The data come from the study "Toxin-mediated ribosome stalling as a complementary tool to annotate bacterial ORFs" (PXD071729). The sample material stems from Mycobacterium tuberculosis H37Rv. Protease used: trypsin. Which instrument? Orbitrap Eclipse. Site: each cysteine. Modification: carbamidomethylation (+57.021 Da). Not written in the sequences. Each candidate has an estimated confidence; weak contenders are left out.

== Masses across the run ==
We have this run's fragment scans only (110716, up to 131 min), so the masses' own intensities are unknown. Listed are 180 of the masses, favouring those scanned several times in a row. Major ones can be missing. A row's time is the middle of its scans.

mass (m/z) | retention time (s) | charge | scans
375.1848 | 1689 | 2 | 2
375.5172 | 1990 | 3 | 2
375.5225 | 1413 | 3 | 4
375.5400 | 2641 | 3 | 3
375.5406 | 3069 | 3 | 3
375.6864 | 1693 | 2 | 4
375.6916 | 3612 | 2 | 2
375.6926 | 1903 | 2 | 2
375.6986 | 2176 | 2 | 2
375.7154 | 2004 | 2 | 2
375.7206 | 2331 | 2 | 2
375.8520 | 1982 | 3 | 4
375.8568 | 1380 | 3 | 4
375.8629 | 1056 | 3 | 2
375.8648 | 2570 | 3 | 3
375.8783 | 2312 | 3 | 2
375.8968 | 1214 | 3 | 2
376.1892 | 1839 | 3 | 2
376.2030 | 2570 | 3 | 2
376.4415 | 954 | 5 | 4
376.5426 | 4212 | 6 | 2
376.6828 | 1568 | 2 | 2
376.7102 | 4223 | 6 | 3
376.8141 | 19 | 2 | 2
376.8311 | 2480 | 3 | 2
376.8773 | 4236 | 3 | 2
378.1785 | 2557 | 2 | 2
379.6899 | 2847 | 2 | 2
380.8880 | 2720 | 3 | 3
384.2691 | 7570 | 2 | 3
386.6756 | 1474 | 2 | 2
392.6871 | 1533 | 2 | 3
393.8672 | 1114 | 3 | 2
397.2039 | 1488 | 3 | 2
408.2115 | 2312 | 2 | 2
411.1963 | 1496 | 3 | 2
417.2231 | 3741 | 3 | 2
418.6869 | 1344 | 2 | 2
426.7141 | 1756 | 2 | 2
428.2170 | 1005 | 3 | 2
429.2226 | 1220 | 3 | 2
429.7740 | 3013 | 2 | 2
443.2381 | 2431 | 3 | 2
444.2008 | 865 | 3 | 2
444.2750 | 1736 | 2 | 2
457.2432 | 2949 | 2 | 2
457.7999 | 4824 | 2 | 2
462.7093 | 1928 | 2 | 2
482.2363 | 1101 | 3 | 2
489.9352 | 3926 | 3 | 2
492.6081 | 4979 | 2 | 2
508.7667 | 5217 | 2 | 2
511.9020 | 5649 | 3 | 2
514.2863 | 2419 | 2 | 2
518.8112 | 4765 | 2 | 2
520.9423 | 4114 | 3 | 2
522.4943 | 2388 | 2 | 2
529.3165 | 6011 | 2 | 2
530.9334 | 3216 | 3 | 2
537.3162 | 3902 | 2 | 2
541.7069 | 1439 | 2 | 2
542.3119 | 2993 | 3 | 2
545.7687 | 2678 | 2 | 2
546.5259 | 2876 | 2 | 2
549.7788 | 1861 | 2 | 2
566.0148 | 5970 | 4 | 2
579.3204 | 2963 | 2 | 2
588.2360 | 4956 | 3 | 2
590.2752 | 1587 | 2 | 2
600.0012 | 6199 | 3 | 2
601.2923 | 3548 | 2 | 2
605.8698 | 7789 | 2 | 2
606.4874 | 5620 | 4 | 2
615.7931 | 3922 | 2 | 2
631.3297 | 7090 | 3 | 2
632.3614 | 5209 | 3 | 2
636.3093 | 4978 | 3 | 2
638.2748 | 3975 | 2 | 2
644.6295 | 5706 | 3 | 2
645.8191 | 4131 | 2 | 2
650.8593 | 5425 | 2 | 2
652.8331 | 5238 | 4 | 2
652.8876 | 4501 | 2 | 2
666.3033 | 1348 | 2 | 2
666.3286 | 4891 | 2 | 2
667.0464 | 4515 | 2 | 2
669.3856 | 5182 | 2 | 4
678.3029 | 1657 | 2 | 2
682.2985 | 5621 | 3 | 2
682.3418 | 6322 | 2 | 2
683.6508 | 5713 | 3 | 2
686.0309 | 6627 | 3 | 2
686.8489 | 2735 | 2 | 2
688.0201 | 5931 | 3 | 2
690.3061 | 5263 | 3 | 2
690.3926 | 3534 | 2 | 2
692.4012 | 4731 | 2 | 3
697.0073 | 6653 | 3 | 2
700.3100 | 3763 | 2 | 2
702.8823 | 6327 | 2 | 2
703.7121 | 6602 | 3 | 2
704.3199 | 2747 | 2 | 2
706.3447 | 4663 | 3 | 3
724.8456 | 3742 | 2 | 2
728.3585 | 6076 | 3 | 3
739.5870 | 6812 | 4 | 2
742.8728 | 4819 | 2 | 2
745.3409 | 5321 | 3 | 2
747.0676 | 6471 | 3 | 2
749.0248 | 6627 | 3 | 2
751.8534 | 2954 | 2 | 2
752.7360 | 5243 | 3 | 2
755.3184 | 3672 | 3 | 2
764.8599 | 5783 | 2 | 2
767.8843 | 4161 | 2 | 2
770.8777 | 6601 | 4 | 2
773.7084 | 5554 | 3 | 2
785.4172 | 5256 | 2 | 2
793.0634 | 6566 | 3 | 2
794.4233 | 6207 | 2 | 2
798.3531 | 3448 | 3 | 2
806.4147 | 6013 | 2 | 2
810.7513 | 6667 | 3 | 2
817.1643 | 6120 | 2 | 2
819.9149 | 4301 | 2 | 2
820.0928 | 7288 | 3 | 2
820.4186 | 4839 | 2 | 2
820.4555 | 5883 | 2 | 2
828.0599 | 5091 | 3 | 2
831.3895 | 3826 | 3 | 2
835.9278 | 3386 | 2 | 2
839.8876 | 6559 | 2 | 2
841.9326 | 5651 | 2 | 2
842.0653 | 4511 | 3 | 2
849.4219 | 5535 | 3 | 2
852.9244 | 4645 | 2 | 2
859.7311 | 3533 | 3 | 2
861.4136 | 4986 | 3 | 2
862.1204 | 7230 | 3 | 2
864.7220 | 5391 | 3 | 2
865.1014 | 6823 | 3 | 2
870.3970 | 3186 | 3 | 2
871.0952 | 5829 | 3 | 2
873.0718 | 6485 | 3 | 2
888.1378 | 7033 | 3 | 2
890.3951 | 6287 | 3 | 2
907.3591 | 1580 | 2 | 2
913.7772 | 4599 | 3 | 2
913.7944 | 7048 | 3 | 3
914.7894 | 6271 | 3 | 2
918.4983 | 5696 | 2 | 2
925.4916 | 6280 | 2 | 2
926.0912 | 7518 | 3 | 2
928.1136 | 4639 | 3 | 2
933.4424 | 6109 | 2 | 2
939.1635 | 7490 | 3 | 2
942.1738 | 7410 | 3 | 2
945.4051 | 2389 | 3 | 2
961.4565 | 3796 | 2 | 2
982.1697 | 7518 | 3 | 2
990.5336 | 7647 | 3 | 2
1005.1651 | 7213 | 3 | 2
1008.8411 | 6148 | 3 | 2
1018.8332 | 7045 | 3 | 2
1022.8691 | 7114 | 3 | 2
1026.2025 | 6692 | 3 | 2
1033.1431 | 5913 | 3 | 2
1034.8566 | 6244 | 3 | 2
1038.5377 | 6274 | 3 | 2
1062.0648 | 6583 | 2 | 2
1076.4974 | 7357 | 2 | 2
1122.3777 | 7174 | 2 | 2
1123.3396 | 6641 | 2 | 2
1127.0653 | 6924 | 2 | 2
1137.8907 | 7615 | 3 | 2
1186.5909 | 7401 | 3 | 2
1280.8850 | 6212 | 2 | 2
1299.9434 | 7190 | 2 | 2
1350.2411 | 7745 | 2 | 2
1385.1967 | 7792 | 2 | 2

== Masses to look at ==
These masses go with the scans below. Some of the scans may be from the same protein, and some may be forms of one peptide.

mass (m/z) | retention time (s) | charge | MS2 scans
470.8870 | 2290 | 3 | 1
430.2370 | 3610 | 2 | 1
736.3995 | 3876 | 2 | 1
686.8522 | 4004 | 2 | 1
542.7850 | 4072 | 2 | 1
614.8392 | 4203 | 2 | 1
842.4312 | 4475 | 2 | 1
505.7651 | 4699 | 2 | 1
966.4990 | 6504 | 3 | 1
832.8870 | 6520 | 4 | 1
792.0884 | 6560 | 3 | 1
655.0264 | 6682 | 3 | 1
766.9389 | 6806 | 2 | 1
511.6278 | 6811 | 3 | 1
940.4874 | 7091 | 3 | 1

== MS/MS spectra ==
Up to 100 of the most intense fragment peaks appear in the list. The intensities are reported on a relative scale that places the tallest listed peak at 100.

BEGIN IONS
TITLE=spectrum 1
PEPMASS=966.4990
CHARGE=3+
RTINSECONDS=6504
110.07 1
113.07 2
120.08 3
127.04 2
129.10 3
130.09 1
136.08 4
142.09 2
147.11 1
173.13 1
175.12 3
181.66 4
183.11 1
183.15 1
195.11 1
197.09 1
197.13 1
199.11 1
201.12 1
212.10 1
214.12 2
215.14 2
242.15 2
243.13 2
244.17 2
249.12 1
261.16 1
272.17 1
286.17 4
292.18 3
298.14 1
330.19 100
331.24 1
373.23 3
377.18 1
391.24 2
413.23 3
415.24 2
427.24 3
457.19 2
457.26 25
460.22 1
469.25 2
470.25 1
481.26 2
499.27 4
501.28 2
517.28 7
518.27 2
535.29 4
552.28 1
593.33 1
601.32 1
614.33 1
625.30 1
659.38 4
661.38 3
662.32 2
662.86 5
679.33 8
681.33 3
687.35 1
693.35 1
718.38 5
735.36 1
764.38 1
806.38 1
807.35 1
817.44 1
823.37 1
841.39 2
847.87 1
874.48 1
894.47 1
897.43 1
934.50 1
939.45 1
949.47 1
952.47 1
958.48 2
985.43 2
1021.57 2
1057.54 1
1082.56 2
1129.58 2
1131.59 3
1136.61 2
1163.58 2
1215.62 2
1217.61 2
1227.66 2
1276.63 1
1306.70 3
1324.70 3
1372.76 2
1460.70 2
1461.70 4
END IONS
Best match: MNSAYIRPGGVAQDLPPNAATEIAEALK
Match confidence: 90%
Identified fragments: 129.10 y1-H2O, 130.09 y1-NH3, 136.08 immonium Y, 147.11 y1, 331.24 y3, 614.33 y12²⁺, 662.86 y13²⁺, 874.48 y8, 1217.61 b12, 1227.66 y12, 1306.70 y13-H2O, 1324.70 y13, 1460.70 b14, 1461.70 b14 M+1

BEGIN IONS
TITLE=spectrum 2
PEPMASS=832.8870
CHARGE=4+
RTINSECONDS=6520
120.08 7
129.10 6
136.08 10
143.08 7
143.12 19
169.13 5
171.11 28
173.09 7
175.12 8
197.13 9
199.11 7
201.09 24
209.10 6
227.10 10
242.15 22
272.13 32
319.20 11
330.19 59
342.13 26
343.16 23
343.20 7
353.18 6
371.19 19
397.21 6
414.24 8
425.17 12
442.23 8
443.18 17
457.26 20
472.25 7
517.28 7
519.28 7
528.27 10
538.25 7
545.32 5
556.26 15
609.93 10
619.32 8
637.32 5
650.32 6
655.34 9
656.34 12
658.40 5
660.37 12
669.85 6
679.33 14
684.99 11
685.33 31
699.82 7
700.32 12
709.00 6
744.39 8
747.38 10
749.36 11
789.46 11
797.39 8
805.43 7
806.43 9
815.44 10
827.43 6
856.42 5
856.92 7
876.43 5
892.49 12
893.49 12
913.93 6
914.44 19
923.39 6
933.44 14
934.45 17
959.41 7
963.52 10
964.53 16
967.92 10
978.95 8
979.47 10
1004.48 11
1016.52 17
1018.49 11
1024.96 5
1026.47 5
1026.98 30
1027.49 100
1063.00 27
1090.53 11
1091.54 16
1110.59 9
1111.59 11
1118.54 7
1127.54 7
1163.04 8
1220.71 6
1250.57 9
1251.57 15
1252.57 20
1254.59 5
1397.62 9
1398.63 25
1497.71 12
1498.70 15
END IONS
Best match: unidentified
A peptide near this m/z would explain some peaks: VAAEAPEDTIVFCGVHFMAETAK (3+, m/z 831.73): 171.11 b2, 242.15 b3, 319.20 y3, 371.19 b4, 442.23 b5, 519.28 y5, 650.32 y6, 797.39 y7, 934.45 y8, 1090.53 y10, 1250.57 y11, 1397.62 y12

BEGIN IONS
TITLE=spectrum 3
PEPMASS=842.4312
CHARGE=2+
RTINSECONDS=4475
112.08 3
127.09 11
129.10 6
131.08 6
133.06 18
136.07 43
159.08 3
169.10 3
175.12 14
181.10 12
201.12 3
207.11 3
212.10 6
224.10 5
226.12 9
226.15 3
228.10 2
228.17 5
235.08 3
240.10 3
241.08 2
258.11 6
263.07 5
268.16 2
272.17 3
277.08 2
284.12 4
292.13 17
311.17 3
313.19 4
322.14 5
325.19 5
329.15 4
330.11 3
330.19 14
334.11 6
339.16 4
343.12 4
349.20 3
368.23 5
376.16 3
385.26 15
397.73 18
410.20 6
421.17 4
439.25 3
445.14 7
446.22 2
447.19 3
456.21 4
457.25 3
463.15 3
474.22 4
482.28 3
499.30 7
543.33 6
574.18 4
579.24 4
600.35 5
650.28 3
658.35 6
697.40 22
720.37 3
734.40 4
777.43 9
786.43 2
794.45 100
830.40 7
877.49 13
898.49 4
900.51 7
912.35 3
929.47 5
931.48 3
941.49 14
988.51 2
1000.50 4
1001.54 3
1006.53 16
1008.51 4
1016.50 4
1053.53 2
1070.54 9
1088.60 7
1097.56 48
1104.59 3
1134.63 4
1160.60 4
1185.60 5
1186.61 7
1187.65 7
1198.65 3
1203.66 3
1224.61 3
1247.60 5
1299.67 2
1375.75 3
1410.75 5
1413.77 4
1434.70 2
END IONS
Best match: IDTSGLPAVGDDATVPR
Match confidence: 90%
Identified fragments: 175.12 y1, 201.12 a2, 272.17 y2, 446.22 a5, 456.21 b5-H2O, 474.22 b5, 543.33 y5, 658.35 y6, 830.40 y8, 929.47 y9, 1000.50 y10, 1008.51 b11-H2O, 1097.56 y11

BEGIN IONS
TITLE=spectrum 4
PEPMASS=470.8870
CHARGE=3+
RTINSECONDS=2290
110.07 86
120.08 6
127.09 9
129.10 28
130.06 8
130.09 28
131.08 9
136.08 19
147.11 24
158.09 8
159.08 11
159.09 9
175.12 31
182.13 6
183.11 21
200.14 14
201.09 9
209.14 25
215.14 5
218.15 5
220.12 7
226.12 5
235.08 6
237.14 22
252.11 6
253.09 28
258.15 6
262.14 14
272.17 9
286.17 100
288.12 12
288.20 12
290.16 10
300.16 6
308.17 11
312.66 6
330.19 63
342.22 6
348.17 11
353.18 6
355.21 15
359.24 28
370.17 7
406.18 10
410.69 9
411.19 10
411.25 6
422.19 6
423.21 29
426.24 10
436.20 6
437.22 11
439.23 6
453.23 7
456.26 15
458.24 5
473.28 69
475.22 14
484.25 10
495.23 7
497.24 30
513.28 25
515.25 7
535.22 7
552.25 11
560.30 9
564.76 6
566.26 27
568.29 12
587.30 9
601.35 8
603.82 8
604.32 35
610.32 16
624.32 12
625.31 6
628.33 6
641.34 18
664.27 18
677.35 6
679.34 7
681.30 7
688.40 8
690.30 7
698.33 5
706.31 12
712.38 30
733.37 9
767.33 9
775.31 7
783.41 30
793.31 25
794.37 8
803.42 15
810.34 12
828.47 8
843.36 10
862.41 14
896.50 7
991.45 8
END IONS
Best match: HVAPYHDEWEK
Match confidence: 99%
Identified fragments: 110.07 immonium H, 129.10 y1-H2O, 130.09 y1-NH3, 136.08 immonium Y, 147.11 y1, 159.09 immonium W, 209.14 a2, 237.14 b2, 258.15 y2-H2O, 290.16 b3-H2O, 308.17 b3, 353.18 b6²⁺, 410.69 b7²⁺, 422.19 y6²⁺, 475.22 b8²⁺, 552.25 y8²⁺, 568.29 b5, 706.31 y5, 843.36 y6
Likely interfering peptide: QVSAEIAAQSAHAK (3+, m/z 470.92): 218.15 y2, 355.21 y3, 513.28 y5, 515.25 b5, 641.34 y6, 712.38 y7, 783.41 y8, 896.50 y9

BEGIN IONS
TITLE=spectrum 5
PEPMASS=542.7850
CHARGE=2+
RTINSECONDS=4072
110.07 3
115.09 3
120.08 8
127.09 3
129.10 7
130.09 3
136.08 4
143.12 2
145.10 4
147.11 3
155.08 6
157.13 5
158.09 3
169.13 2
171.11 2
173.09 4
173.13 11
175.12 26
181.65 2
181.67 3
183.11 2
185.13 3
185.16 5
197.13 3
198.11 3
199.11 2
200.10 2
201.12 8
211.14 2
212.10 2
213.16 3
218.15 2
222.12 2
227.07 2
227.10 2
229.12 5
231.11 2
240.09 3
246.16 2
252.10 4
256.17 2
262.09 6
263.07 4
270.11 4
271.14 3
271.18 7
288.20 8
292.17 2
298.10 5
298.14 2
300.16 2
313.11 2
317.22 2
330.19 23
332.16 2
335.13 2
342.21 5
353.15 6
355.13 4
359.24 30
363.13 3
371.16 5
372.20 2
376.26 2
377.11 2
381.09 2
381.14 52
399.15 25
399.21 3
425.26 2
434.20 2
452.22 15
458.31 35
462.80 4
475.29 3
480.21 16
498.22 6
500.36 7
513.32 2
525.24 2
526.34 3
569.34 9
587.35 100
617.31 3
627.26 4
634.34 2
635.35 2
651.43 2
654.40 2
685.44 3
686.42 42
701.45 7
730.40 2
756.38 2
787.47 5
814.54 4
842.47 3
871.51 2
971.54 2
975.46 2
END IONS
Best match: [-17.0265]-QDATVEVAIR
Match confidence: 99%
Identified fragments: 143.12 int(VA-CO), 145.10 int(AT-CO), 155.08 int(AT-H2O), 157.13 int(AI-CO), 158.09 y1-NH3, 171.11 int(VA), 173.09 int(AT), 173.13 int(TV-CO), 175.12 y1, 183.11 int(TV-H2O), 185.13 int(AI), 201.12 int(TV), 227.07 b2, 229.12 int(VE), 270.11 a3, 271.18 y2-NH3, 288.20 y2, 298.10 b3, 300.16 int(EVA), 342.21 y3-NH3, 359.24 y3, 371.16 a4, 381.14 b4-H2O, 399.15 b4, 458.31 y4, 480.21 b5-H2O, 498.22 b5, 569.34 y5-H2O, 587.35 y5, 627.26 b6, 686.42 y6, 787.47 y7
Likely interfering peptide: AAQIILTGVAK (2+, m/z 542.84): 147.11 y1, 218.15 y2, 271.14 b3, 317.22 y3, 475.29 y5, 701.45 y7, 814.54 y8

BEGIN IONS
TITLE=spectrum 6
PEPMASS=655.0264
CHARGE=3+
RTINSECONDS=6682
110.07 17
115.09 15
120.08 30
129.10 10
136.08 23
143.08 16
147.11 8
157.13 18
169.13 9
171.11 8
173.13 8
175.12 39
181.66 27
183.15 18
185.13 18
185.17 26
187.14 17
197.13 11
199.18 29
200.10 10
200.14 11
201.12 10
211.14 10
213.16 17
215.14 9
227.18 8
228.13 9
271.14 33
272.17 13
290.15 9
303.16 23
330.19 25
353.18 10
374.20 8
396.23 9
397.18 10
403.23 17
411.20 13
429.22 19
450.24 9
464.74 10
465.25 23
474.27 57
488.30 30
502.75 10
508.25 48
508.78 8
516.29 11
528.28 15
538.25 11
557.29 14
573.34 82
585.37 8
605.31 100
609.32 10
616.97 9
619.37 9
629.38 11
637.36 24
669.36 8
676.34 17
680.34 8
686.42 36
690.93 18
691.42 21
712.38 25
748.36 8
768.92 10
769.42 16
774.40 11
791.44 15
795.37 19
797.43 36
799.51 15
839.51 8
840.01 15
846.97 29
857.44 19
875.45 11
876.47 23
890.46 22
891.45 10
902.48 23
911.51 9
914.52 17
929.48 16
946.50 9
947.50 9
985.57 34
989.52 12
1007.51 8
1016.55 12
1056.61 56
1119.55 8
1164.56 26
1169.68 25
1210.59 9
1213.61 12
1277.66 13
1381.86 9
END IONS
Best match: AAQVGTEHLAADLLVALDR
Match confidence: 99%
Identified fragments: 110.07 immonium H, 115.09 a2, 143.08 b2, 175.12 y1, 271.14 b3, 290.15 y2, 353.18 b4-NH3, 403.23 y3, 474.27 y4, 528.28 b6, 573.34 y5, 686.42 y6, 768.92 y14²⁺, 769.42 y14²⁺ M+1, 797.43 y15²⁺, 799.51 y7, 846.97 y16²⁺, 902.48 y17-NH3²⁺, 914.52 y8, 985.57 y9, 1056.61 y10, 1164.56 b12, 1169.68 y11, 1277.66 b13

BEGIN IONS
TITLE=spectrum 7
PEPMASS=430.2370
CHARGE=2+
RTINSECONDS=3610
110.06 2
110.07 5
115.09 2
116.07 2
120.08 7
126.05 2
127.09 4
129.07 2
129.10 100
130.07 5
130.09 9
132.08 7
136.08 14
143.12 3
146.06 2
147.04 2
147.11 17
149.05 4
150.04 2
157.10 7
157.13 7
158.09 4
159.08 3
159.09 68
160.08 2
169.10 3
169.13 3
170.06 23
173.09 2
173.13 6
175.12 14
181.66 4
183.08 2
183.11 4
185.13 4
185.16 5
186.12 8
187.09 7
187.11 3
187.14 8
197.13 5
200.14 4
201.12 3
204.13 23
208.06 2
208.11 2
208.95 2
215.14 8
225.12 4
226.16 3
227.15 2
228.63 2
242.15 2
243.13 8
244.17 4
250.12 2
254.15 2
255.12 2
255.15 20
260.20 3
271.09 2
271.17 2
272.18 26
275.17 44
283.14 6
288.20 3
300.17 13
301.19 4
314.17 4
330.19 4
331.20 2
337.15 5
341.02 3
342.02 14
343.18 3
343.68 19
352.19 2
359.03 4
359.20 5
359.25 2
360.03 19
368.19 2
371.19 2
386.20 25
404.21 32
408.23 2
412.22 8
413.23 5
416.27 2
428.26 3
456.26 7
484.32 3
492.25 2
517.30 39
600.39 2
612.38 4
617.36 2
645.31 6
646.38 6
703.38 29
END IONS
Best match: GVWLEAGK
Match confidence: 99%
Identified fragments: 129.07 int(AG), 129.10 a2, 130.09 y1-NH3, 147.11 y1, 157.10 b2, 159.09 immonium W, 186.12 y2-H2O, 187.11 y2-NH3, 204.13 y2, 215.14 int(LE-CO), 225.12 int(LE-H2O), 243.13 int(LE), 272.18 int(WL-CO), 275.17 y3, 300.17 int(WL), 314.17 int(LEA), 343.18 b3, 343.68 y6-NH3²⁺, 352.19 y6²⁺, 371.19 int(LEAG), 386.20 y4-H2O, 404.21 y4, 428.26 a4, 456.26 b4, 517.30 y5, 703.38 y6

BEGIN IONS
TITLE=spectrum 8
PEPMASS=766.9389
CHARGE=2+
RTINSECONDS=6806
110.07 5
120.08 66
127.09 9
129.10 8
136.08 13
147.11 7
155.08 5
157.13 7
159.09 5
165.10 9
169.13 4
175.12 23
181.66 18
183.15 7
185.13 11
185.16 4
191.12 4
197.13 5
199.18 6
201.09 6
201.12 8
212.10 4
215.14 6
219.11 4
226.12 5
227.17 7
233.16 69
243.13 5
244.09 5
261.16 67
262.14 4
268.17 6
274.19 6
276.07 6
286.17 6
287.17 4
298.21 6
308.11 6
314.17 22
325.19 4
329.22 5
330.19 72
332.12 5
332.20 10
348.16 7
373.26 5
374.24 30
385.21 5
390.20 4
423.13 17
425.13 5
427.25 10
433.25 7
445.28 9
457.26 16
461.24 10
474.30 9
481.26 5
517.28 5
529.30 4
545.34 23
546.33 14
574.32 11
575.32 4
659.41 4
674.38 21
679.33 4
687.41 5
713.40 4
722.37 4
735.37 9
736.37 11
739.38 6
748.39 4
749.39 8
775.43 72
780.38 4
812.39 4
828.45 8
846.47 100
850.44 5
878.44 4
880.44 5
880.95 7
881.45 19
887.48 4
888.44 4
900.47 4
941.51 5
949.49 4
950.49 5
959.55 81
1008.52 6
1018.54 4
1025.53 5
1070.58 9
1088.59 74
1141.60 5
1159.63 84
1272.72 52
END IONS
Best match: FLLAELATEATVVR
Match confidence: 99%
Identified fragments: 120.08 immonium F, 157.13 int(LA-CO), 175.12 y1, 185.13 int(LA), 199.18 int(LL-CO), 201.09 int(AE), 201.12 int(TV), 215.14 int(EL-CO), 227.17 int(LL), 233.16 a2, 243.13 int(EL), 261.16 b2, 274.19 y2, 298.21 int(LLA), 314.17 int(LAE), 373.26 y3, 374.24 b3, 385.21 int(AELA), 427.25 int(LLAE), 445.28 b4, 474.30 y4, 545.34 y5, 546.33 a5, 574.32 b5, 659.41 a6, 674.38 y6, 687.41 b6, 775.43 y7, 828.45 y8-H2O, 846.47 y8, 959.55 y9, 1070.58 y10-H2O, 1088.59 y10, 1159.63 y11, 1272.72 y12

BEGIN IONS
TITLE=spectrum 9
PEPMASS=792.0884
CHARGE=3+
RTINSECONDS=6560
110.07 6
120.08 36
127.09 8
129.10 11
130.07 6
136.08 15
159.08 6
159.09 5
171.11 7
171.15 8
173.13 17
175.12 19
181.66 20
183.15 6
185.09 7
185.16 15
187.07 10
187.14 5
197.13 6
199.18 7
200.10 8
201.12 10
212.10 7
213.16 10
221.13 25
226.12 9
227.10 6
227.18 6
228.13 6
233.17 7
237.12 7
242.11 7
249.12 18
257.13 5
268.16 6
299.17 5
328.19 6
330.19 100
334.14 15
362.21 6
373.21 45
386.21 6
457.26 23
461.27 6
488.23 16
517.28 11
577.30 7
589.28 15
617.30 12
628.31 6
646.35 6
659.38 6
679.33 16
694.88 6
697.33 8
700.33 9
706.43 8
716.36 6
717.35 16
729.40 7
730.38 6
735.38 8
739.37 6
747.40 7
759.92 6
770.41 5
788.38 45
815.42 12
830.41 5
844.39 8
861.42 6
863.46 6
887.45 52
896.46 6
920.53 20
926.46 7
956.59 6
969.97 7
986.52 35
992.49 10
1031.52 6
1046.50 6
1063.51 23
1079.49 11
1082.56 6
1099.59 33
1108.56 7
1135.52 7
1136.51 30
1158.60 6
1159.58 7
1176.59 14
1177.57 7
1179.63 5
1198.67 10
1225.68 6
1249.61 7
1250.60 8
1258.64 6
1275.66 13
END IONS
Best match: TFITNGINSDLVIVVAQTDPEK
Match confidence: 99%
Identified fragments: 120.08 immonium F, 129.10 y1-H2O, 221.13 a2, 249.12 b2, 299.17 int(VAQ), 328.19 int(DLV), 362.21 b3, 373.21 y3, 488.23 y4, 577.30 b5, 589.28 y5, 617.30 b6-NH3, 717.35 y6, 729.40 b7-H2O, 730.38 b7-NH3, 747.40 b7, 788.38 y7, 887.45 y8, 986.52 y9, 1063.51 b10, 1082.56 y10-NH3, 1099.59 y10, 1159.58 b11-NH3, 1176.59 b11, 1198.67 y11, 1258.64 b12-NH3, 1275.66 b12

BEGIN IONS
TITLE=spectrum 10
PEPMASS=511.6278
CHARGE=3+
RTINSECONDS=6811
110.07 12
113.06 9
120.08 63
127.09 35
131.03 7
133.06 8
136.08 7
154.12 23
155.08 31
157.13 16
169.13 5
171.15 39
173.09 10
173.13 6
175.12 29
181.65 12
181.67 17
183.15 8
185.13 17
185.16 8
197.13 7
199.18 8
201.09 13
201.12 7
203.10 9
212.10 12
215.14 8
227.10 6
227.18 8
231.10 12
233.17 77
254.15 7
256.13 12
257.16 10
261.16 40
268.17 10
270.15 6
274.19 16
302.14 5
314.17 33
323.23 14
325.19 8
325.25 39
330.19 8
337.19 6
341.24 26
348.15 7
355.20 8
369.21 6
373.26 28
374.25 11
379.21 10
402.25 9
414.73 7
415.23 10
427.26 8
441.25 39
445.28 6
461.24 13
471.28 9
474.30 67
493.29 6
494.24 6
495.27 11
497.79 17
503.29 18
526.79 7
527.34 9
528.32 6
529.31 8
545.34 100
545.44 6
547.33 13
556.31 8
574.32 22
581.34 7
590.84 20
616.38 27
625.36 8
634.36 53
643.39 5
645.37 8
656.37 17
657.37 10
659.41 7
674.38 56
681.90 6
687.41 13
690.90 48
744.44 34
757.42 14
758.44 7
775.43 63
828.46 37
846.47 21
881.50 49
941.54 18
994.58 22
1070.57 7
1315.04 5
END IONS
The same neutral mass as scan 8, at another charge and at about the same time. Shared peaks include that scan's y1, y2, y3, y4, y5, y6, y7 and y8.
Best match: FLLAELATEATVVR
Match confidence: 99%
Identified fragments: 120.08 immonium F, 155.08 int(AT-H2O), 157.13 int(LA-CO), 173.09 int(AT), 173.13 int(TV-CO), 175.12 y1, 185.13 int(LA), 199.18 int(LL-CO), 201.09 int(AE), 201.12 int(TV), 203.10 int(TE-CO), 227.18 int(LL), 231.10 int(TE), 233.17 a2, 257.16 y2-NH3, 261.16 b2, 274.19 y2, 302.14 int(ATE), 314.17 int(LAE), 373.26 y3, 374.25 b3, 379.21 y7-H2O²⁺, 414.73 y8-H2O²⁺, 427.26 int(LLAE), 445.28 b4, 471.28 y9-H2O²⁺, 474.30 y4, 527.34 y5-H2O, 528.32 y5-NH3, 545.34 y5, 556.31 b5-H2O, 574.32 b5, 656.37 y6-H2O, 659.41 a6, 674.38 y6, 687.41 b6, 757.42 y7-H2O, 775.43 y7, 828.46 y8-H2O, 846.47 y8, 941.54 y9-H2O

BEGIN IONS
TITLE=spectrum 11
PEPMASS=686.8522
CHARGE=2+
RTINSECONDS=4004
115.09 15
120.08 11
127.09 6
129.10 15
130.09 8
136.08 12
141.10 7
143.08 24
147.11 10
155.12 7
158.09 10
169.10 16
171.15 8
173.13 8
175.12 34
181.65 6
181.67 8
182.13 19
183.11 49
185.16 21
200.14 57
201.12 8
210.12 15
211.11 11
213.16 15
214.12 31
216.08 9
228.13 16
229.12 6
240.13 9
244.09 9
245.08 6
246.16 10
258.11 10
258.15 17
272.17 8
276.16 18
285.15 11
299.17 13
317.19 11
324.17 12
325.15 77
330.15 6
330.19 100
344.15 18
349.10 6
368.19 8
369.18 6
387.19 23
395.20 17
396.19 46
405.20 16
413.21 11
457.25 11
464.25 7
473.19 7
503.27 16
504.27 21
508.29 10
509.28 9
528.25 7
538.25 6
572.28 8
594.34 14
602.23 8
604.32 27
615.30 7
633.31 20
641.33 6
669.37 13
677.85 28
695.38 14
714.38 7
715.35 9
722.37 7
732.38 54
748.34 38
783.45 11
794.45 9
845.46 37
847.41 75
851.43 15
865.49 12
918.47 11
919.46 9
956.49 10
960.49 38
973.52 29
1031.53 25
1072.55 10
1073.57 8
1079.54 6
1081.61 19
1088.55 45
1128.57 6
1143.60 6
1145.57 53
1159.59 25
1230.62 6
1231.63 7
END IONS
Best match: AAAADQLQTWAAR
Match confidence: 99%
Identified fragments: 115.09 a2, 143.08 b2, 158.09 y1-NH3, 175.12 y1, 214.12 b3, 246.16 y2, 258.11 int(AAD), 285.15 b4, 317.19 y3, 503.27 y4, 604.32 y5, 641.33 b7, 677.85 precursor-H2O²⁺, 714.38 y6-H2O, 715.35 y6-NH3, 732.38 y6, 845.46 y7, 956.49 y8-NH3, 973.52 y8, 1088.55 y9, 1159.59 y10, 1230.62 y11, 1231.63 y11 M+1
Likely interfering peptide: QVNAIVDEVEEK (2+, m/z 686.85): 147.11 y1, 228.13 b2, 276.16 y2, 405.20 y3, 413.21 b4, 504.27 y4, 633.31 y5, 748.34 y6, 847.41 y7, 960.49 y8, 1031.53 y9, 1145.57 y10

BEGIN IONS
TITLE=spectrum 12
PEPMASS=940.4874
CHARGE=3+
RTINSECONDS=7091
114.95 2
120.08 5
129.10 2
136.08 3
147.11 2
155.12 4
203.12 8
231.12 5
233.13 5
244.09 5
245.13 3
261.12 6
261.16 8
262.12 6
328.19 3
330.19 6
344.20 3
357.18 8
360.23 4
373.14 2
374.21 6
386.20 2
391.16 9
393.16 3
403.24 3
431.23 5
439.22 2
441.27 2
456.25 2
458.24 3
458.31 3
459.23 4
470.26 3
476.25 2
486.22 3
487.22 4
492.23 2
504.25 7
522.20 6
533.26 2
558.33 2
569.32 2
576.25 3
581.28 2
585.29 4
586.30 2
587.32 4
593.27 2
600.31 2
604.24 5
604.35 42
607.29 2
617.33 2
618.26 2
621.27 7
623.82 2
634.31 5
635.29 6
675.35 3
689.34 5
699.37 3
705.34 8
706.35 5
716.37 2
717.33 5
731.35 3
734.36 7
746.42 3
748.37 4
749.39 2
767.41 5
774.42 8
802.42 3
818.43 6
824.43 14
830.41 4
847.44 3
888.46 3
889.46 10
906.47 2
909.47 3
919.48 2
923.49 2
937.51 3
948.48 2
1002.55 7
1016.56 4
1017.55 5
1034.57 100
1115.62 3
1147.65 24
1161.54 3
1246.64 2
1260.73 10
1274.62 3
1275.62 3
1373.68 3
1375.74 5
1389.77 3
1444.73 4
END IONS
Best match: YSGIGFGLHNDIVAPYLLALATEEQK
Match confidence: 90%
Identified fragments: 120.08 immonium F, 129.10 y1-H2O, 136.08 immonium Y, 147.11 y1, 386.20 y3-H2O, 533.26 y4, 558.33 y10²⁺, 607.29 b6-H2O, 634.31 y5, 705.34 y6, 818.43 y7, 889.46 y8, 909.47 b17²⁺, 1002.55 y9, 1115.62 y10, 1161.54 b11, 1274.62 b12, 1275.62 b12 M+1, 1373.68 b13, 1375.74 y12, 1444.73 b14
Likely interfering peptide: VMFNELLPLGYPFVNK (2+, m/z 941.00): 231.12 b2, 261.16 y2, 360.23 y3, 492.23 b4, 604.35 y5, 621.27 b5, 734.36 b6, 767.41 y6, 824.43 y7, 847.44 b7, 937.51 y8, 1034.57 y9, 1147.65 y10, 1260.73 y11, 1389.77 y12

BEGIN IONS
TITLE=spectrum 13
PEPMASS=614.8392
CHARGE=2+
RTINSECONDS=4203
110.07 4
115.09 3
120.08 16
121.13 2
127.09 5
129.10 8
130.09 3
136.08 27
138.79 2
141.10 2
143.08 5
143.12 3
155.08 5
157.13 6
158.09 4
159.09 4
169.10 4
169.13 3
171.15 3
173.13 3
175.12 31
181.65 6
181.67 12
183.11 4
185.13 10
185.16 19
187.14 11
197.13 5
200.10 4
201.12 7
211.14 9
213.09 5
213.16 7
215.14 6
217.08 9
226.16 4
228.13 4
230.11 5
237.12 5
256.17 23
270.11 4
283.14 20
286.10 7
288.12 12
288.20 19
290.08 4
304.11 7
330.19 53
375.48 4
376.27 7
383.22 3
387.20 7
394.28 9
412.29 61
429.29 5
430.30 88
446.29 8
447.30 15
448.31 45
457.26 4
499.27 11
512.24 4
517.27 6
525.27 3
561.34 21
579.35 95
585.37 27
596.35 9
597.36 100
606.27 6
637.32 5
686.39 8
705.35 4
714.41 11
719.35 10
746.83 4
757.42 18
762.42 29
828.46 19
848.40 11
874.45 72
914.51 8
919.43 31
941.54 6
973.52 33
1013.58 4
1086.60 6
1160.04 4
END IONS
Best match: AALVCEPVTIR
Match confidence: 99%
Identified fragments: 115.09 a2, 143.08 b2, 158.09 y1-NH3, 175.12 y1, 256.17 b3, 288.20 y2, 585.37 y5, 714.41 y6, 874.45 y7, 973.52 y8, 1086.60 y9

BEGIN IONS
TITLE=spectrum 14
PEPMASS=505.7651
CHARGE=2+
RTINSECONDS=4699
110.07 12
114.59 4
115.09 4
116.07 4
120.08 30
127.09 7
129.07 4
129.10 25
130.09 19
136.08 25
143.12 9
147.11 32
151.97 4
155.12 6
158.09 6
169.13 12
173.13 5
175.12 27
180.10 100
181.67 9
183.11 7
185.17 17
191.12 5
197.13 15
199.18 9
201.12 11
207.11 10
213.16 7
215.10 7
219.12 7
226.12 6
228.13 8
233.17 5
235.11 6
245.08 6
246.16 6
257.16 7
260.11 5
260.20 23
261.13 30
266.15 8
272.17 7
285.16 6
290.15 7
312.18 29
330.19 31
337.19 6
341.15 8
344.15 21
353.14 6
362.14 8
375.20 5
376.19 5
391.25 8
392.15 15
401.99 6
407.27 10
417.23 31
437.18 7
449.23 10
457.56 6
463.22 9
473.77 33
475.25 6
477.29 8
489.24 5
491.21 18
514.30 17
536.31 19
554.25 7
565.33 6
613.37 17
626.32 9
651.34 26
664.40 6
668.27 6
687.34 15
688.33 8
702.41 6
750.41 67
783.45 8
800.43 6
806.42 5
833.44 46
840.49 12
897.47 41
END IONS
Best match: IM[+15.9949]VDEFIK
Match confidence: 99%
Identified fragments: 120.08 immonium F, 129.10 y1-H2O, 130.09 y1-NH3, 147.11 y1, 197.13 b2-CH4SO, 260.20 y2, 261.13 b2, 344.15 int(VDE), 362.14 int(M[+15.9949]VD), 392.15 int(DEF), 407.27 y3, 417.23 y7-CH4SO²⁺, 449.23 y7²⁺, 473.77 precursor-CH4SO²⁺, 491.21 int(VDEF), 536.31 y4, 651.34 y5, 687.34 b6-CH4SO, 750.41 y6, 800.43 b7-CH4SO, 833.44 y7-CH4SO

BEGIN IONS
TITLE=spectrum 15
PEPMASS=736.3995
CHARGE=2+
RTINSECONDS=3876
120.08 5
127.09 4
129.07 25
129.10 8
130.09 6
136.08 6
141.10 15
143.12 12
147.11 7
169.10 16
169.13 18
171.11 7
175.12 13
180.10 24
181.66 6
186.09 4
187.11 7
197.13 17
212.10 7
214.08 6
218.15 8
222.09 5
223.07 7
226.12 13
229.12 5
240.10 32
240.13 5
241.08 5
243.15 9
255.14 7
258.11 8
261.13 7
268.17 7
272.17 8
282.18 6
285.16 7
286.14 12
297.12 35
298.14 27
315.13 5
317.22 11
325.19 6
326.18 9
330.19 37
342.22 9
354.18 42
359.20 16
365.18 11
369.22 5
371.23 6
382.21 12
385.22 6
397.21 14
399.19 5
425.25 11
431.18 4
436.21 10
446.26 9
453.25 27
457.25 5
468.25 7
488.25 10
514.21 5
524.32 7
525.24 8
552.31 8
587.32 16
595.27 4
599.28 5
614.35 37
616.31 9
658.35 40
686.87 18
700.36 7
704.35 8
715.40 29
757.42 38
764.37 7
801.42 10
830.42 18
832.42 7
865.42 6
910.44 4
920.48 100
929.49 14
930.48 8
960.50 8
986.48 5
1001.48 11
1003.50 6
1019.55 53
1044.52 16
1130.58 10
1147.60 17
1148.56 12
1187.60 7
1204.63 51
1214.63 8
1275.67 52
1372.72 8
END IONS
Best match: VPAGQVYVAVESPR
Match confidence: 99%
Identified fragments: 129.07 int(AG), 136.08 immonium Y, 141.10 int(PA-CO), 143.12 int(VA-CO), 169.10 int(PA), 169.13 a2, 171.11 int(VA), 175.12 y1, 186.09 int(GQ), 197.13 b2, 226.12 int(PAG), 229.12 int(VE), 255.14 y2-NH3, 268.17 b3, 272.17 y2, 285.16 int(GQV), 325.19 b4, 354.18 int(PAGQ), 359.20 y3, 425.25 a5, 453.25 b5, 488.25 y4, 524.32 a6, 552.31 b6, 587.32 y5, 616.31 int(PAGQVY), 658.35 y6, 686.87 y13²⁺, 757.42 y7, 920.48 y8, 1019.55 y9, 1130.58 y10-NH3, 1147.60 y10, 1187.60 y11-NH3, 1204.63 y11, 1275.67 y12, 1372.72 y13

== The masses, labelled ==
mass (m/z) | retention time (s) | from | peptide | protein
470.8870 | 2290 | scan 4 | HVAPYHDEWEK | fadE20
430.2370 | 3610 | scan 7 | GVWLEAGK | fadE20
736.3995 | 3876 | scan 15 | VPAGQVYVAVESPR | nuoD
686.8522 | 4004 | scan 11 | AAAADQLQTWAAR | ftsY
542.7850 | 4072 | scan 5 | [-17.0265]-QDATVEVAIR | rplA
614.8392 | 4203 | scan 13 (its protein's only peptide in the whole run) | AALVCEPVTIR | Rv1514c (rests on one peptide)
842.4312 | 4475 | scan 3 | IDTSGLPAVGDDATVPR | ftsY
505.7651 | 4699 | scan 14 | IM[+15.9949]VDEFIK | fadE20
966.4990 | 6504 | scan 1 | MNSAYIRPGGVAQDLPPNAATEIAEALK | nuoD
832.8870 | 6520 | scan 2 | unassigned | -
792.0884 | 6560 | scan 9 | TFITNGINSDLVIVVAQTDPEK | fadE20
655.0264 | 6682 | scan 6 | AAQVGTEHLAADLLVALDR | ptpA
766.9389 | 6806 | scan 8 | FLLAELATEATVVR | fadE20
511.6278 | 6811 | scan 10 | FLLAELATEATVVR | fadE20
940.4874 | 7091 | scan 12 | YSGIGFGLHNDIVAPYLLALATEEQK | fadE20

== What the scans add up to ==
- Scans 1 and 15: 2 peptides of NADH-quinone oxidoreductase subunit D (nuoD, P9WJH5). These scans cover residues 183-210 and 368-381 of its 440 residues.
- Scans 3 and 11: 2 peptides of Signal recognition particle receptor FtsY (ftsY, P9WGD9). These scans cover residues 70-86 and 264-276 of its 422 residues.
- Scans 4, 7, 8, 9, 10, 12 and 14: 6 peptides of Probable acyl-CoA dehydrogenase FadE20 (fadE20, O33229). These scans cover residues 30-40, 47-54, 89-114, 162-183 and 290-311 of its 386 residues.